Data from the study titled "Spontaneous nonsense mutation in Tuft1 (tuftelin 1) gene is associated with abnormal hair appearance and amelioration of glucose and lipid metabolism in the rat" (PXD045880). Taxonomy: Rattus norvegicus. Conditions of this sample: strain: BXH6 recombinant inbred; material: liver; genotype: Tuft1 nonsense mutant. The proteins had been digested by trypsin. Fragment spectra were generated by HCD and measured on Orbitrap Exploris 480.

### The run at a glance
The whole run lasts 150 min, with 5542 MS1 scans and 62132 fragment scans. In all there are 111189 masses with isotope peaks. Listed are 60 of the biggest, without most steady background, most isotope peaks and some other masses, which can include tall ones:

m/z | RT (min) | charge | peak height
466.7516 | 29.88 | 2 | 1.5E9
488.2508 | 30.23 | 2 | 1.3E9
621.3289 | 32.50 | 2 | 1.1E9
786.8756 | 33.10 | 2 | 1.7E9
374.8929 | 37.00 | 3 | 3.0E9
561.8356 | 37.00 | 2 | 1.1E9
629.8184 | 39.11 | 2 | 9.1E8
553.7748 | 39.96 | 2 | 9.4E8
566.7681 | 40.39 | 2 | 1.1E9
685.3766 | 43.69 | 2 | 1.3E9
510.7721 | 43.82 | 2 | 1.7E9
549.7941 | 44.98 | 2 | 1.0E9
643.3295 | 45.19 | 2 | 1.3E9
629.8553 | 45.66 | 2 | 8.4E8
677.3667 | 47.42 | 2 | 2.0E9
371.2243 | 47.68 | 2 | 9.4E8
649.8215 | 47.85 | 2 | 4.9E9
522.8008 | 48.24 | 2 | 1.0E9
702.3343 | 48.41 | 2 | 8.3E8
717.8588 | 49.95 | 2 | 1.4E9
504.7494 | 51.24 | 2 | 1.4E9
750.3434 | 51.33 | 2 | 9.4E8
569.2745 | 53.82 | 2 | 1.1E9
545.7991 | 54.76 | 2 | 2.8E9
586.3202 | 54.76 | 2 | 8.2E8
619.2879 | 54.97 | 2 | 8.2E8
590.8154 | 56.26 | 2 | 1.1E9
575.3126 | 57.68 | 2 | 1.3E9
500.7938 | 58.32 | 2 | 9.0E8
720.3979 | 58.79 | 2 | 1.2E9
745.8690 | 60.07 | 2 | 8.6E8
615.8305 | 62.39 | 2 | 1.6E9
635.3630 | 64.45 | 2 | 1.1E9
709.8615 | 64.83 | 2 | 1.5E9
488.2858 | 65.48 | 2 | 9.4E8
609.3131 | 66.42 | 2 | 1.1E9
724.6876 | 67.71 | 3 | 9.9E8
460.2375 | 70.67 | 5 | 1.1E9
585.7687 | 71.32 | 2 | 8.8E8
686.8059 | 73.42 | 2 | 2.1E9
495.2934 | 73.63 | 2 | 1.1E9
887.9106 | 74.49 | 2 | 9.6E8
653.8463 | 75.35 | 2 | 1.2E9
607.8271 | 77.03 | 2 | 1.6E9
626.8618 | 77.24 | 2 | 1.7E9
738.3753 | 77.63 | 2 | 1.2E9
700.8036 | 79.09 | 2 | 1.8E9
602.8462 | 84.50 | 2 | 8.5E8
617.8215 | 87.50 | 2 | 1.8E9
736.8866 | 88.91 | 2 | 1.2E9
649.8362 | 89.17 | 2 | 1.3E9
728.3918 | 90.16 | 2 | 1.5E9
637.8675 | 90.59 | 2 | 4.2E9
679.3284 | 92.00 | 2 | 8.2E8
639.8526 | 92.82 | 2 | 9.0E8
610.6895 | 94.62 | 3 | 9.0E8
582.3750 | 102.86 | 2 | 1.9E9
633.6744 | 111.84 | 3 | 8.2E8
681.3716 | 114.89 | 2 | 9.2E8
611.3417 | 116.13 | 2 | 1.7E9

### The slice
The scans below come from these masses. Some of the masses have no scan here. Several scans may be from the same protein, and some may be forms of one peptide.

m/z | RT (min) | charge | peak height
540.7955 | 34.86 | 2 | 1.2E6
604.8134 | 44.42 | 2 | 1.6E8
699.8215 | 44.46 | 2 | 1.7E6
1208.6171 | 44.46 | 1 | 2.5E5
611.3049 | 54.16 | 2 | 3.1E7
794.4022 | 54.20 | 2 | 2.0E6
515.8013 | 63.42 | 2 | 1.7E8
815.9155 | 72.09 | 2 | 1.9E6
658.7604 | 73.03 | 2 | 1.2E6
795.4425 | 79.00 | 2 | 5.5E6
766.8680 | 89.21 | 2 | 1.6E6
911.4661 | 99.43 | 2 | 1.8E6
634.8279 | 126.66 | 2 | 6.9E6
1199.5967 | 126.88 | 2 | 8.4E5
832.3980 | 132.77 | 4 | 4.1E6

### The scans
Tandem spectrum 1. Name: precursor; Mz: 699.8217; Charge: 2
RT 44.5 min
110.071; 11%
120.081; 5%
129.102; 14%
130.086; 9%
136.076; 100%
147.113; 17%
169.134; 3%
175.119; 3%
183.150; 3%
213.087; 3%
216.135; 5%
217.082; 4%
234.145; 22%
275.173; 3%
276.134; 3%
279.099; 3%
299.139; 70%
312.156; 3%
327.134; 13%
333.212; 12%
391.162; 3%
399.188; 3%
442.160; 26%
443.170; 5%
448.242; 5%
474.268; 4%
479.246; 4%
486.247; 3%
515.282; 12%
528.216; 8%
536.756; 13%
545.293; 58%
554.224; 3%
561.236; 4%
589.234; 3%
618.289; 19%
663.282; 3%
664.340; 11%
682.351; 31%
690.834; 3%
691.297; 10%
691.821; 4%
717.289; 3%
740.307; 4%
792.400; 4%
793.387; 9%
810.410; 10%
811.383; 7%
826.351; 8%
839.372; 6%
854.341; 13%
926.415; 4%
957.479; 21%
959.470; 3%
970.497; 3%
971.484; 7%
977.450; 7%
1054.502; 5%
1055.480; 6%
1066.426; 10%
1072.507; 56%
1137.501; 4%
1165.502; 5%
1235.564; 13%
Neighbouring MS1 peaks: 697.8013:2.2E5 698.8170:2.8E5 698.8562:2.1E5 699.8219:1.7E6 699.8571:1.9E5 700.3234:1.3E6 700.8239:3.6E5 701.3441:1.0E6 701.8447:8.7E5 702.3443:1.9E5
Fragment matches: 136.076 -> Y immonium; 299.139 -> a2; 545.293 -> y5; 1072.507 -> y9; 682.351 -> y6; 442.160 -> b3; 234.145 -> y2; 957.479 -> y8; 618.289 -> y10++; 147.113 -> y1; 129.102 -> y1-H2O; 327.134 -> b2; 854.341 -> b6; 536.756 -> y9++; 1235.564 -> y10; 333.212 -> y3; 110.071 -> H immonium; 664.340 -> y6-H2O; 810.410 -> y7; 1066.426 -> b8; 793.387 -> y7-NH3; 130.086 -> y1-NH3; 826.351 -> a6; 528.216 -> int. DFQH; 1055.480 -> y9-NH3; 216.135 -> y2-H2O; 120.081 -> F immonium; 448.242 -> y4; 1165.502 -> b9; 1054.502 -> y9-H2O; 792.400 -> y7-H2O; 561.236 -> a4; 479.246 -> y8++; 1137.501 -> a9; 213.087 -> int. PD; 312.156 -> int. PDV; 391.162 -> int. DFQ; 276.134 -> int. FQ; 554.224 -> int. YDFQ; 717.289 -> b5; 279.099 -> int. YD; 589.234 -> b4; 399.188 -> int. PDVS
Peptide matches:
* YYDFQHPDVSK, high
Source protein: 2'-5'-oligoadenylate synthase 1A (Oas1a, Q05961)

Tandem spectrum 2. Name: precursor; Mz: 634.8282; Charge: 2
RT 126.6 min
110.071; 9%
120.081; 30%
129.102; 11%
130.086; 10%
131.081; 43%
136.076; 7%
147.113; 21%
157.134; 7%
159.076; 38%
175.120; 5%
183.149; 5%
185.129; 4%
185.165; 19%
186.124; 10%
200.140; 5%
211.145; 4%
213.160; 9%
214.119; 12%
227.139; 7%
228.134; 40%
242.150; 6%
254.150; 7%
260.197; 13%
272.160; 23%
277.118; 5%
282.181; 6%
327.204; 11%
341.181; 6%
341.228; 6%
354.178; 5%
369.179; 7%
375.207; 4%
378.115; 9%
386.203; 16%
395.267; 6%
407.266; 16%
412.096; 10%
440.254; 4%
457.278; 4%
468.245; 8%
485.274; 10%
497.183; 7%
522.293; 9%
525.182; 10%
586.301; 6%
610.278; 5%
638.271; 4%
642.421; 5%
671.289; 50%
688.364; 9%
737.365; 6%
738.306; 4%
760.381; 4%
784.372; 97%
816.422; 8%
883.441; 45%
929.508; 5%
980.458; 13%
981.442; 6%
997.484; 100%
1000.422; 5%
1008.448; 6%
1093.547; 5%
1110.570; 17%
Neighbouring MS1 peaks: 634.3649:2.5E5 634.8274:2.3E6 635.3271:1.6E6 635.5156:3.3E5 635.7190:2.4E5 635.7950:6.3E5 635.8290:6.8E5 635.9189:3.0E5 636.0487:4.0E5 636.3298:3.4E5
Fragment matches: 997.484 -> y8; 784.372 -> y6; 671.289 -> y5; 883.441 -> y7; 131.081 -> a2; 228.134 -> int. IN; 159.076 -> b2; 120.081 -> F immonium; 272.160 -> b3; 147.113 -> y1; 185.165 -> int. VL-CO; 1110.570 -> y9; 386.203 -> b4; 407.266 -> y3; 260.197 -> y2; 980.458 -> y8-NH3; 214.119 -> int. NV; 327.204 -> int. INV; 129.102 -> y1-H2O; 525.182 -> int. LC[Methylthio]DF; 412.096 -> int. C[Methylthio]DF; 186.124 -> int. NV-CO; 485.274 -> b5; 130.086 -> y1-NH3; 378.115 -> int. LC[Methylthio]D; 522.293 -> y4; 213.160 -> int. VL; 468.245 -> b5-NH3; 254.150 -> b3-H2O; 157.134 -> int. AI-CO; 369.179 -> b4-NH3; 200.140 -> int. IN-CO; 1093.547 -> y9-NH3; 185.129 -> int. AI; 457.278 -> a5
Peptide matches:
* SAINVLC[Methylthio]DFLK, high
Source protein: 2'-5'-oligoadenylate synthase 1A (Oas1a, Q05961)

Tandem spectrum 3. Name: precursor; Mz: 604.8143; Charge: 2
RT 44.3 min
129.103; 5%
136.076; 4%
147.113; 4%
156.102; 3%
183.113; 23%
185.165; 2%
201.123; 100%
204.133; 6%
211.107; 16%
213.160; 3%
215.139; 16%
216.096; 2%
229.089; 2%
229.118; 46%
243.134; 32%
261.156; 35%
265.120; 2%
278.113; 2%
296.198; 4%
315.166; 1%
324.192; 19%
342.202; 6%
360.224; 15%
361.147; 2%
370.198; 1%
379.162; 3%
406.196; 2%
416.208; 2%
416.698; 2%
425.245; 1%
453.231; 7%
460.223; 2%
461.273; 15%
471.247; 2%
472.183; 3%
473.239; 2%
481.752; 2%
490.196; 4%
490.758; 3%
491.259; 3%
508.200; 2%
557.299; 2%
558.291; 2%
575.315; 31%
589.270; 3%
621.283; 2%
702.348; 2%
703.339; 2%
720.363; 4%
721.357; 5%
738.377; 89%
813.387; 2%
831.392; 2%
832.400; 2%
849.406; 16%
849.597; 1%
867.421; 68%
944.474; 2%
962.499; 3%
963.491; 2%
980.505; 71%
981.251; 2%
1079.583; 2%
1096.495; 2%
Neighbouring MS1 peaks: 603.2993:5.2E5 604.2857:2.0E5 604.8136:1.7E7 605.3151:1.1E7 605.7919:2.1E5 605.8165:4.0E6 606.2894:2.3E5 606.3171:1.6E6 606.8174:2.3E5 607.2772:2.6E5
Fragment matches: 201.123 -> a2; 738.377 -> y7; 980.505 -> y9; 867.421 -> y8; 229.118 -> b2; 261.156 -> y3; 243.134 -> int. LE; 575.315 -> y6; 324.192 -> b3-H2O; 211.107 -> b2-H2O; 215.139 -> int. LE-CO; 849.406 -> b7; 360.224 -> y4; 461.273 -> y5; 453.231 -> b4-H2O; 204.133 -> y2; 342.202 -> b3; 721.357 -> y7-NH3; 129.103 -> y1-H2O; 147.113 -> y1; 720.363 -> y7-H2O; 136.076 -> Y immonium; 491.259 -> y9++ isotope; 490.758 -> y9++; 379.162 -> int. YNT; 213.160 -> int. VL; 962.499 -> y9-H2O; 558.291 -> y6-NH3; 185.165 -> int. VL-CO; 406.196 -> int. LEY; 963.491 -> y9-NH3; 471.247 -> b4; 831.392 -> b7-H2O; 508.200 -> int. EYNT; 216.096 -> int. NT; 278.113 -> int. YN; 1079.583 -> y10; 481.752 -> y9-H2O++; 557.299 -> y6-H2O; 315.166 -> int. NTV
Peptide matches:
* EVLEYNTVGGK, high
Source protein: Farnesyl pyrophosphate synthase (Fdps, P05369)

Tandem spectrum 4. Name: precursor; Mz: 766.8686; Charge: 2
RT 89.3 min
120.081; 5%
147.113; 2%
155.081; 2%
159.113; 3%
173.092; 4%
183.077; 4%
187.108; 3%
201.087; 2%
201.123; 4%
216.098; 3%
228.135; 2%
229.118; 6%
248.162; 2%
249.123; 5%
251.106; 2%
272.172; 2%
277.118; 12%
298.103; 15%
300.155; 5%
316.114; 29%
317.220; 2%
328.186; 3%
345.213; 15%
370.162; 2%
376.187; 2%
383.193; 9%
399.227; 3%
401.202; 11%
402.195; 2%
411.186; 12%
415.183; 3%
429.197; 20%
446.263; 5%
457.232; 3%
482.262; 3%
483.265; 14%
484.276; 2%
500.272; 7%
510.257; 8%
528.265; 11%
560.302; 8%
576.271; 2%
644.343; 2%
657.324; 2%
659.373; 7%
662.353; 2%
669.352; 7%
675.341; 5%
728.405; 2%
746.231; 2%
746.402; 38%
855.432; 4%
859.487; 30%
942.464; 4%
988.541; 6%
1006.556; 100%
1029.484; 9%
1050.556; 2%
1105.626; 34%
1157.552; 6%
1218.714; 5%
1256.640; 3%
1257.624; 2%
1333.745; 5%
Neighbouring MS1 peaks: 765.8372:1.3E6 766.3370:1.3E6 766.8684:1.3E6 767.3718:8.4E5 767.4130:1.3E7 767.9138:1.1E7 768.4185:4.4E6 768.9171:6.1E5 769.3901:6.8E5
Fragment matches: 483.265 -> y4; 277.118 -> b2; 1029.484 -> y8; 669.352 -> y5; 1157.552 -> y9; 249.123 -> a2; 120.081 -> F immonium; 855.432 -> y6; 942.464 -> y7; 1256.640 -> y10; 272.172 -> y2; 376.187 -> b3
Peptide matches:
* FEVQSSWWPNPR, fairly high
Source protein: 2'-5'-oligoadenylate synthase 1A (Oas1a, Q05961)

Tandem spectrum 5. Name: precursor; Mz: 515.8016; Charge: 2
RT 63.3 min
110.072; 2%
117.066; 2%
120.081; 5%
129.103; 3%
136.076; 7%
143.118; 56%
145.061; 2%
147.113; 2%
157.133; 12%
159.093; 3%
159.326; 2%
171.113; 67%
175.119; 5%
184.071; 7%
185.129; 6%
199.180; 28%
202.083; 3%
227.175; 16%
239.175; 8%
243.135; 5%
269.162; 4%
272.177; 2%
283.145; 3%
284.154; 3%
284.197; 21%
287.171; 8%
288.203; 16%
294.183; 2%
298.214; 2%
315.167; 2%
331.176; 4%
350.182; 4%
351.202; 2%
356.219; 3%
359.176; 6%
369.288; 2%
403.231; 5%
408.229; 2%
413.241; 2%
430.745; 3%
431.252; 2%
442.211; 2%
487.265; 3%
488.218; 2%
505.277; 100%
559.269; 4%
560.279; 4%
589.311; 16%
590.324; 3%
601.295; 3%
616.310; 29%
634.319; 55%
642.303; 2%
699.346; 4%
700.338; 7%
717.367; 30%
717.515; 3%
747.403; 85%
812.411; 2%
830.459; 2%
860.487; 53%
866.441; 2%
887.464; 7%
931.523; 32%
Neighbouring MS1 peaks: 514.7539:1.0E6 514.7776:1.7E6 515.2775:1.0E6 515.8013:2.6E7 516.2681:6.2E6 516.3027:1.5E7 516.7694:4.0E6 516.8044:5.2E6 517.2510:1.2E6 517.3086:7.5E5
Fragment matches: 505.277 -> y5; 747.403 -> y7; 171.113 -> b2; 143.118 -> a2; 634.319 -> y6; 860.487 -> y8; 931.523 -> y9; 616.310 -> y6-H2O; 199.180 -> int. II-CO; 284.197 -> b3; 227.175 -> int. II; 157.133 -> int. AI-CO; 185.129 -> int. AI; 243.135 -> int. IE; 120.081 -> F immonium; 356.219 -> int. IIE; 129.103 -> y1-H2O; 430.745 -> y8++; 147.113 -> y1; 351.202 -> y3; 294.183 -> y2; 298.214 -> int. AII
Peptide matches:
* VAIIEPGGFK, high
Source protein: Retinol dehydrogenase 7 (Rdh7, P55006)
Probable second peptide in the scan: GSGIQWDLR, charge 2, m/z 516.27; its peaks: 145.061 -> b2; 175.119 -> y1; 202.083 -> b3; 288.203 -> y2; 315.167 -> b4; 403.231 -> y3; 589.311 -> y4; 717.367 -> y5

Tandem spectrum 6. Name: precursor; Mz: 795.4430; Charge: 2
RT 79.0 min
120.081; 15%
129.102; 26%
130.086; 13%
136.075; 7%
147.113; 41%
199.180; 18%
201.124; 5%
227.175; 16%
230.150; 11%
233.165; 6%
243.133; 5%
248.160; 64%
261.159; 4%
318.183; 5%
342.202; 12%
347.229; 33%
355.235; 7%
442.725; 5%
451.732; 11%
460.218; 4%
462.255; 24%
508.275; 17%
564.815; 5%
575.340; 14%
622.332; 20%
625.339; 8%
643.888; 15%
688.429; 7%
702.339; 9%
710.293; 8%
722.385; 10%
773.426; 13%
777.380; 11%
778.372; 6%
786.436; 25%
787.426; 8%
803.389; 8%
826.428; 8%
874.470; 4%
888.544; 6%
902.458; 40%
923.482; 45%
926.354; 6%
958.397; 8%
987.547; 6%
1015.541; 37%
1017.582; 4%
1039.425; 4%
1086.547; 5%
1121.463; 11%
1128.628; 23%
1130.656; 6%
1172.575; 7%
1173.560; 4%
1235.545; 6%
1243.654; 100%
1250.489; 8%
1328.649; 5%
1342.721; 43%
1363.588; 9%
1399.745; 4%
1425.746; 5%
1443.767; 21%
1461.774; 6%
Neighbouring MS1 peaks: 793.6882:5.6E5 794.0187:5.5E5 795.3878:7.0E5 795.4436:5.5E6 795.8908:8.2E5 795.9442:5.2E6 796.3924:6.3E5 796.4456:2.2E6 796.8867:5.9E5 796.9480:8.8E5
Fragment matches: 1243.654 -> b11; 248.160 -> y2; 1342.721 -> b12; 147.113 -> y1; 902.458 -> b8; 1015.541 -> b9; 347.229 -> y3; 129.102 -> y1-H2O; 786.436 -> prec-H2O++; 462.255 -> y4; 1128.628 -> b10; 1443.767 -> b13; 622.332 -> b11++; 199.180 -> int. IL-CO; 508.275 -> b9++; 227.175 -> int. IL; 643.888 -> y11++; 575.340 -> y5; 130.086 -> y1-NH3; 342.202 -> int. ILD; 451.732 -> b8++; 230.150 -> y2-H2O; 722.385 -> b13++; 702.339 -> b6; 803.389 -> b7; 688.429 -> y6; 888.544 -> y8; 987.547 -> a9; 442.725 -> b8-H2O++; 243.133 -> int. LE; 1425.746 -> b13-H2O; 201.124 -> int. TV; 564.815 -> b10++; 460.218 -> b4; 1017.582 -> y9
Peptide matches:
* TSDRLETVILDVTK, high
Source protein: Retinol dehydrogenase 7 (Rdh7, P55006) (or a close relative)

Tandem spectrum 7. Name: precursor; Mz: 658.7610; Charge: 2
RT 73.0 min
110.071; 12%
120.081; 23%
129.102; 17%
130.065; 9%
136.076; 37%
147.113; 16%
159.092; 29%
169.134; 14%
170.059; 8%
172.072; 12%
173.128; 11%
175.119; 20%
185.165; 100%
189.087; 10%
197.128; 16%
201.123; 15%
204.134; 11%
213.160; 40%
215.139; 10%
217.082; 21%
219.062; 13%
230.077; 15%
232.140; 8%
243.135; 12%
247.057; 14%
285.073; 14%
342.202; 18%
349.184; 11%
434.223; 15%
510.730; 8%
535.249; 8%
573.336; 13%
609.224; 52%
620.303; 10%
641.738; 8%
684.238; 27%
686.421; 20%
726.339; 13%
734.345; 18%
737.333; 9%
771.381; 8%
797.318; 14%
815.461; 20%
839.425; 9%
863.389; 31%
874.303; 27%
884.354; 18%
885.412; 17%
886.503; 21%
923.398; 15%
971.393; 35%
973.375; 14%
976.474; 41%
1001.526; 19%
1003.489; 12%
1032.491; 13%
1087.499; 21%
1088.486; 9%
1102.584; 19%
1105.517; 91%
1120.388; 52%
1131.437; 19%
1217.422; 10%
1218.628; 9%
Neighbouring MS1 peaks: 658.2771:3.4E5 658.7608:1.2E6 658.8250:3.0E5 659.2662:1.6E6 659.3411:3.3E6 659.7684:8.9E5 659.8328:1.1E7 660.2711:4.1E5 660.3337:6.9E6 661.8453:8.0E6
Fragment matches: 609.224 -> y11++; 1120.388 -> y10; 971.393 -> y9; 684.238 -> y6; 175.119 -> y1; 884.354 -> y8; 197.128 -> b2; 169.134 -> a2; 797.318 -> y7; 349.184 -> y3; 1217.422 -> y11; 535.249 -> y5
Peptide matches:
* VPC[Methylthio]SSLC[Methylthio]ADSSR, high
Source protein: Peroxisomal ATPase PEX6 (Pex6, P54777)

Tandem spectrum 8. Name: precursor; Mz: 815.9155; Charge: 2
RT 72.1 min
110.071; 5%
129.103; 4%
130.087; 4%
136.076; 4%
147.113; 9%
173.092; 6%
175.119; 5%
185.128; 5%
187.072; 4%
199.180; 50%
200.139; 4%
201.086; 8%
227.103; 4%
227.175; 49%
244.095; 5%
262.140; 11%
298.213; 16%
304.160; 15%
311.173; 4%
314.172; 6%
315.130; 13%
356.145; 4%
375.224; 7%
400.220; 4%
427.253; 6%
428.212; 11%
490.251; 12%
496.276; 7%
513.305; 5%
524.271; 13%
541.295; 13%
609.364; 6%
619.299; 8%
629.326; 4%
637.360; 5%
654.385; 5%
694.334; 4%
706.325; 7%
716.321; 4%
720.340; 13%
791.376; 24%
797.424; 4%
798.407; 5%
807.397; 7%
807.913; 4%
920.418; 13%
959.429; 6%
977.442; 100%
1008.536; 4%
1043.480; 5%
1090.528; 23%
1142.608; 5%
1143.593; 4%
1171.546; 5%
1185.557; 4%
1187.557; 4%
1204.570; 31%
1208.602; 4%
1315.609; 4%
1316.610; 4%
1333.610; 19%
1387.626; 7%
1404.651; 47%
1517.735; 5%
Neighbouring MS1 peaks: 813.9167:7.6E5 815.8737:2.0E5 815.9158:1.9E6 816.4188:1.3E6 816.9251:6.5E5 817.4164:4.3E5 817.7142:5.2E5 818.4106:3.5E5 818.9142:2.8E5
Fragment matches: 977.442 -> y9; 199.180 -> a2; 227.175 -> b2; 1404.651 -> y13; 1204.570 -> y11; 791.376 -> y7; 1090.528 -> y10; 1333.610 -> y12; 298.213 -> b3; 315.130 -> int. AEN; 541.295 -> b5; 720.340 -> y6; 920.418 -> y8; 524.271 -> b5-NH3; 490.251 -> y4; 428.212 -> int. LAEN; 262.140 -> y2; 147.113 -> y1; 201.086 -> int. AE; 619.299 -> y5; 807.397 -> prec-NH3++; 1387.626 -> y13-NH3; 375.224 -> y3; 314.172 -> int. LAE; 173.092 -> int. AT; 959.429 -> y9-H2O; 427.253 -> b4; 1517.735 -> y14; 654.385 -> b6; 513.305 -> a5; 185.128 -> int. LA; 244.095 -> int. EN; 637.360 -> b6-NH3; 1316.610 -> y12-H2O isotope; 129.103 -> y1-H2O; 1315.609 -> y12-H2O; 130.087 -> y1-NH3; 187.072 -> int. GE
Peptide matches:
* ILAENLGEATEDIDK, high
Source protein: Vacuolar protein sorting 13 homolog C (Vps13c, A0A8I5ZMR7)

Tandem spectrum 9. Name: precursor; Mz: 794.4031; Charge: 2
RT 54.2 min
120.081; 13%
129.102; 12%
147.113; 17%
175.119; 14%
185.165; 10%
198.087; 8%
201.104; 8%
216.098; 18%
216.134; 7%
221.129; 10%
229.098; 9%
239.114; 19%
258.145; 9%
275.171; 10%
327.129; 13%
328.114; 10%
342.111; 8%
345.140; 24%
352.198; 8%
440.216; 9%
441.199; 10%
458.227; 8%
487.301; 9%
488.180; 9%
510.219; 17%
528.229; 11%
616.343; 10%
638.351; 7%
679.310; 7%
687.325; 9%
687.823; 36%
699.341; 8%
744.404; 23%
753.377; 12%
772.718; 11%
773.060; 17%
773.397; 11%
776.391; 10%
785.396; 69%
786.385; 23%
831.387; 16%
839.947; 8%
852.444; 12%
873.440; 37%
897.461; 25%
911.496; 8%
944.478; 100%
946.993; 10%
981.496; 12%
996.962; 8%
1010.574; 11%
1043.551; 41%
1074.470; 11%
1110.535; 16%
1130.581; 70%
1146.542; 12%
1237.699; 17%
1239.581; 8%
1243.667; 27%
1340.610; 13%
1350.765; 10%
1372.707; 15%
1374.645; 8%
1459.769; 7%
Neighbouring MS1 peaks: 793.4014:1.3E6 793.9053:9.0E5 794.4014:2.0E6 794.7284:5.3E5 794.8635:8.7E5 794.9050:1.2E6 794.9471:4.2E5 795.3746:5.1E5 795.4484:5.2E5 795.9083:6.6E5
Fragment matches: 944.478 -> y8; 1130.581 -> y10; 785.396 -> prec-H2O++; 1043.551 -> y9; 873.440 -> y7; 1243.667 -> y11; 345.140 -> b3; 744.404 -> y6; 216.098 -> b2; 1372.707 -> y12; 175.119 -> y1; 327.129 -> b3-H2O; 528.229 -> b5-NH3; 441.199 -> b4-NH3; 328.114 -> b3-NH3; 616.343 -> y5; 440.216 -> b4-H2O; 258.145 -> int. SVA; 487.301 -> y4; 458.227 -> b4; 198.087 -> b2-H2O
Peptide matches:
* QSELSVAEQEQALR, high
Source protein: Coiled-coil domain-containing protein 22 (Ccdc22, P86182)

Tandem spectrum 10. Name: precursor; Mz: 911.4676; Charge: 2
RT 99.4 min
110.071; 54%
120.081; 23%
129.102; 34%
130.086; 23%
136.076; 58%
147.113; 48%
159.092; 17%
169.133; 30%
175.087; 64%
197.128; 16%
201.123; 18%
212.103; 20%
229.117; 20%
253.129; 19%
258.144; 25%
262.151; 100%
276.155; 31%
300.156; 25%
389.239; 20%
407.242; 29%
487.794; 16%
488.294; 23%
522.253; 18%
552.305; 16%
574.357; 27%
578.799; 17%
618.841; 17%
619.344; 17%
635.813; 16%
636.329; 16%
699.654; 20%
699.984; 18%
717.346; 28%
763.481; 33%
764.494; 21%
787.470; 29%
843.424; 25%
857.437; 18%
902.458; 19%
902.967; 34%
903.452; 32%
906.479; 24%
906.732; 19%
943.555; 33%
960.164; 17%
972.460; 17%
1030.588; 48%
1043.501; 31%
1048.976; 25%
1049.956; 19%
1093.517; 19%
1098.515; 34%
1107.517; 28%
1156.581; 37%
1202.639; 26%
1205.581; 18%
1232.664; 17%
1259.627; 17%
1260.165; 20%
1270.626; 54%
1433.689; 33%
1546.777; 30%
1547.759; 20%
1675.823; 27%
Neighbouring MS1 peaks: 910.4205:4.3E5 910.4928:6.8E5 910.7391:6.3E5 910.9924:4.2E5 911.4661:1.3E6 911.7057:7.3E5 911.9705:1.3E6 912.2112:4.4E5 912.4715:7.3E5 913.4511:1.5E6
Fragment matches: 136.076 -> Y immonium; 1270.626 -> b11; 147.113 -> y1; 1156.581 -> b10; 902.967 -> prec-H2O++ isotope; 129.102 -> y1-H2O; 1433.689 -> b12; 276.155 -> y2; 1043.501 -> b9; 1546.777 -> b13; 717.346 -> b12++; 1675.823 -> b14; 843.424 -> b7; 258.144 -> y2-H2O; 130.086 -> y1-NH3; 389.239 -> y3; 902.458 -> prec-H2O++; 522.253 -> b9++; 972.460 -> b8; 578.799 -> b10++; 552.305 -> y4; 635.813 -> b11++
Peptide matches:
* RLPVMMDEALNYLEK, high
Source protein: Dolichyl-phosphate beta-glucosyltransferase (Alg5, A6JVD5)

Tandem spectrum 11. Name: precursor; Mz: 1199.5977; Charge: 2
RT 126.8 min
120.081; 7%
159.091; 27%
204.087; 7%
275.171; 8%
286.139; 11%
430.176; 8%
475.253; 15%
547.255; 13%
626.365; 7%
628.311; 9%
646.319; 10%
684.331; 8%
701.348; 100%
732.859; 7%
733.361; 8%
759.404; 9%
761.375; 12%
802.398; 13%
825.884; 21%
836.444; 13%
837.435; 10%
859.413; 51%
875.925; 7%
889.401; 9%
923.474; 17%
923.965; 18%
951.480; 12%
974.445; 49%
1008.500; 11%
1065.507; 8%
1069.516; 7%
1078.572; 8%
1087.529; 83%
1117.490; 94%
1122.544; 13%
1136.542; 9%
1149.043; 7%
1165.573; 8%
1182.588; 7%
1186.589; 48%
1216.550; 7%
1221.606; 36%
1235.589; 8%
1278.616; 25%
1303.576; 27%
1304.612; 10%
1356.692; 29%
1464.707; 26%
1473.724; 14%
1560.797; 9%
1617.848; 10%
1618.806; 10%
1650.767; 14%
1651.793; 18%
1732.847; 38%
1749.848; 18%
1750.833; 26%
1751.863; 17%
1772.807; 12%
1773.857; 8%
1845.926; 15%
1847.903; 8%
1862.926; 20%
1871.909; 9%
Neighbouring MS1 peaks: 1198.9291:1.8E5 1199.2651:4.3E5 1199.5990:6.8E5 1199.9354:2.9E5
Fragment matches: 1117.490 -> y9; 159.091 -> W immonium; 1303.576 -> y11; 1473.724 -> y13; 836.444 -> b8-H2O; 1772.807 -> y16; 837.435 -> b8-NH3; 1871.909 -> y17; 889.401 -> y7; 1078.572 -> b11-NH3; 1216.550 -> y10; 626.365 -> b6
Peptide matches:
* GLWGLVNNAGISVPMGPNEWMR, fairly high
Source protein: Retinol dehydrogenase 7 (Rdh7, P55006)

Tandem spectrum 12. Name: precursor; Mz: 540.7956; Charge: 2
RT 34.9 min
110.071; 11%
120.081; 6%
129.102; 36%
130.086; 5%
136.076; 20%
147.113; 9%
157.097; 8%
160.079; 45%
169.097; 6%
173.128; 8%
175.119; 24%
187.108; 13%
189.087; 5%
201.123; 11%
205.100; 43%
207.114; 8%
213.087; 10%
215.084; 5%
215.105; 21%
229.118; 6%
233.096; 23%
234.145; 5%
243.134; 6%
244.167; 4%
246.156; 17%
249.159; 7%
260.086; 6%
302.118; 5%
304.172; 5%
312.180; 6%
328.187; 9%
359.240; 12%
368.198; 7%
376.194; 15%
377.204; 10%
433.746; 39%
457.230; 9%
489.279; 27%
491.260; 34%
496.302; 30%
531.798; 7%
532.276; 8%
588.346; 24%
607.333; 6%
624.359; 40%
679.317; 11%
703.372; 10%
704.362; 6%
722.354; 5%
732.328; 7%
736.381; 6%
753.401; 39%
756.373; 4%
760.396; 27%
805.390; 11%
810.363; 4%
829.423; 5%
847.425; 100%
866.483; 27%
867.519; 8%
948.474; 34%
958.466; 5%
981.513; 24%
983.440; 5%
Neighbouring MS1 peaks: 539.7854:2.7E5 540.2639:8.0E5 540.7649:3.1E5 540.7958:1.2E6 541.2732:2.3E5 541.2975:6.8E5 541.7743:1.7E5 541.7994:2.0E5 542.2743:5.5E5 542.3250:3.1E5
Fragment matches: 624.359 -> y5; 433.746 -> y7++; 753.401 -> y6; 491.260 -> y8++; 496.302 -> y4; 866.483 -> y7; 175.119 -> y1; 981.513 -> y8; 215.105 -> b2; 246.156 -> y2; 187.108 -> a2; 359.240 -> y3; 201.123 -> int. DL-CO; 110.071 -> H immonium; 377.204 -> y6++; 457.230 -> b4; 328.187 -> b3; 532.276 -> prec-NH3++; 368.198 -> y6-H2O++; 243.134 -> int. LE; 229.118 -> int. DL; 607.333 -> y5-NH3; 736.381 -> y6-NH3; 304.172 -> y5-NH3++; 722.354 -> b6
Peptide matches:
* VDLEQHLAR, high
Source protein: Protein tweety homolog (Ttyh2, D4A4P8)
Probable second peptide in the scan: MTSGDVLSNR, charge 2, m/z 540.26; its peaks: 233.096 -> b2; 376.194 -> y3; 489.279 -> y4; 588.346 -> y5; 703.372 -> y6; 760.396 -> y7; 847.425 -> y8; 948.474 -> y9

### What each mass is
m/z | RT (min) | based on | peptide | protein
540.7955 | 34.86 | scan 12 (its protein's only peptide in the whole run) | VDLEQHLAR | Ttyh2 (rests on one peptide)
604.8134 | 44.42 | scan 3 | EVLEYNTVGGK | Fdps
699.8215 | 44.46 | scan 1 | YYDFQHPDVSK | Oas1a
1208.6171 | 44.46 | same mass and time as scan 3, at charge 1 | EVLEYNTVGGK | Fdps
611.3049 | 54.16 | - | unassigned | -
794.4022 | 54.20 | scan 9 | QSELSVAEQEQALR | Ccdc22
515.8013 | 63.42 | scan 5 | VAIIEPGGFK | Rdh7
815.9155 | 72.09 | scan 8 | ILAENLGEATEDIDK | Vps13c
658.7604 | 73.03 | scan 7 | VPC[Methylthio]SSLC[Methylthio]ADSSR | Pex6
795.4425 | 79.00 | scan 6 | TSDRLETVILDVTK | Rdh7 (or a close relative)
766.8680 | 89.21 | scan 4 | FEVQSSWWPNPR | Oas1a
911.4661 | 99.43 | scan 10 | RLPVMMDEALNYLEK | Alg5
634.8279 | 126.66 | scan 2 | SAINVLC[Methylthio]DFLK | Oas1a
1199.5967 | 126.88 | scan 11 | GLWGLVNNAGISVPMGPNEWMR | Rdh7
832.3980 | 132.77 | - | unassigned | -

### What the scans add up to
- Scans 1, 2 and 4: 3 peptides of 2'-5'-oligoadenylate synthase 1A (Oas1a, Q05961). These scans cover residues 33-43, 120-131 and 277-287 of its 358 residues.
- Scans 5, 6 and 11: 3 peptides of Retinol dehydrogenase 7 (Rdh7, P55006). These scans cover residues 73-86, 105-126 and 201-210 of its 317 residues. 1 of the peptides could also come from a close relative.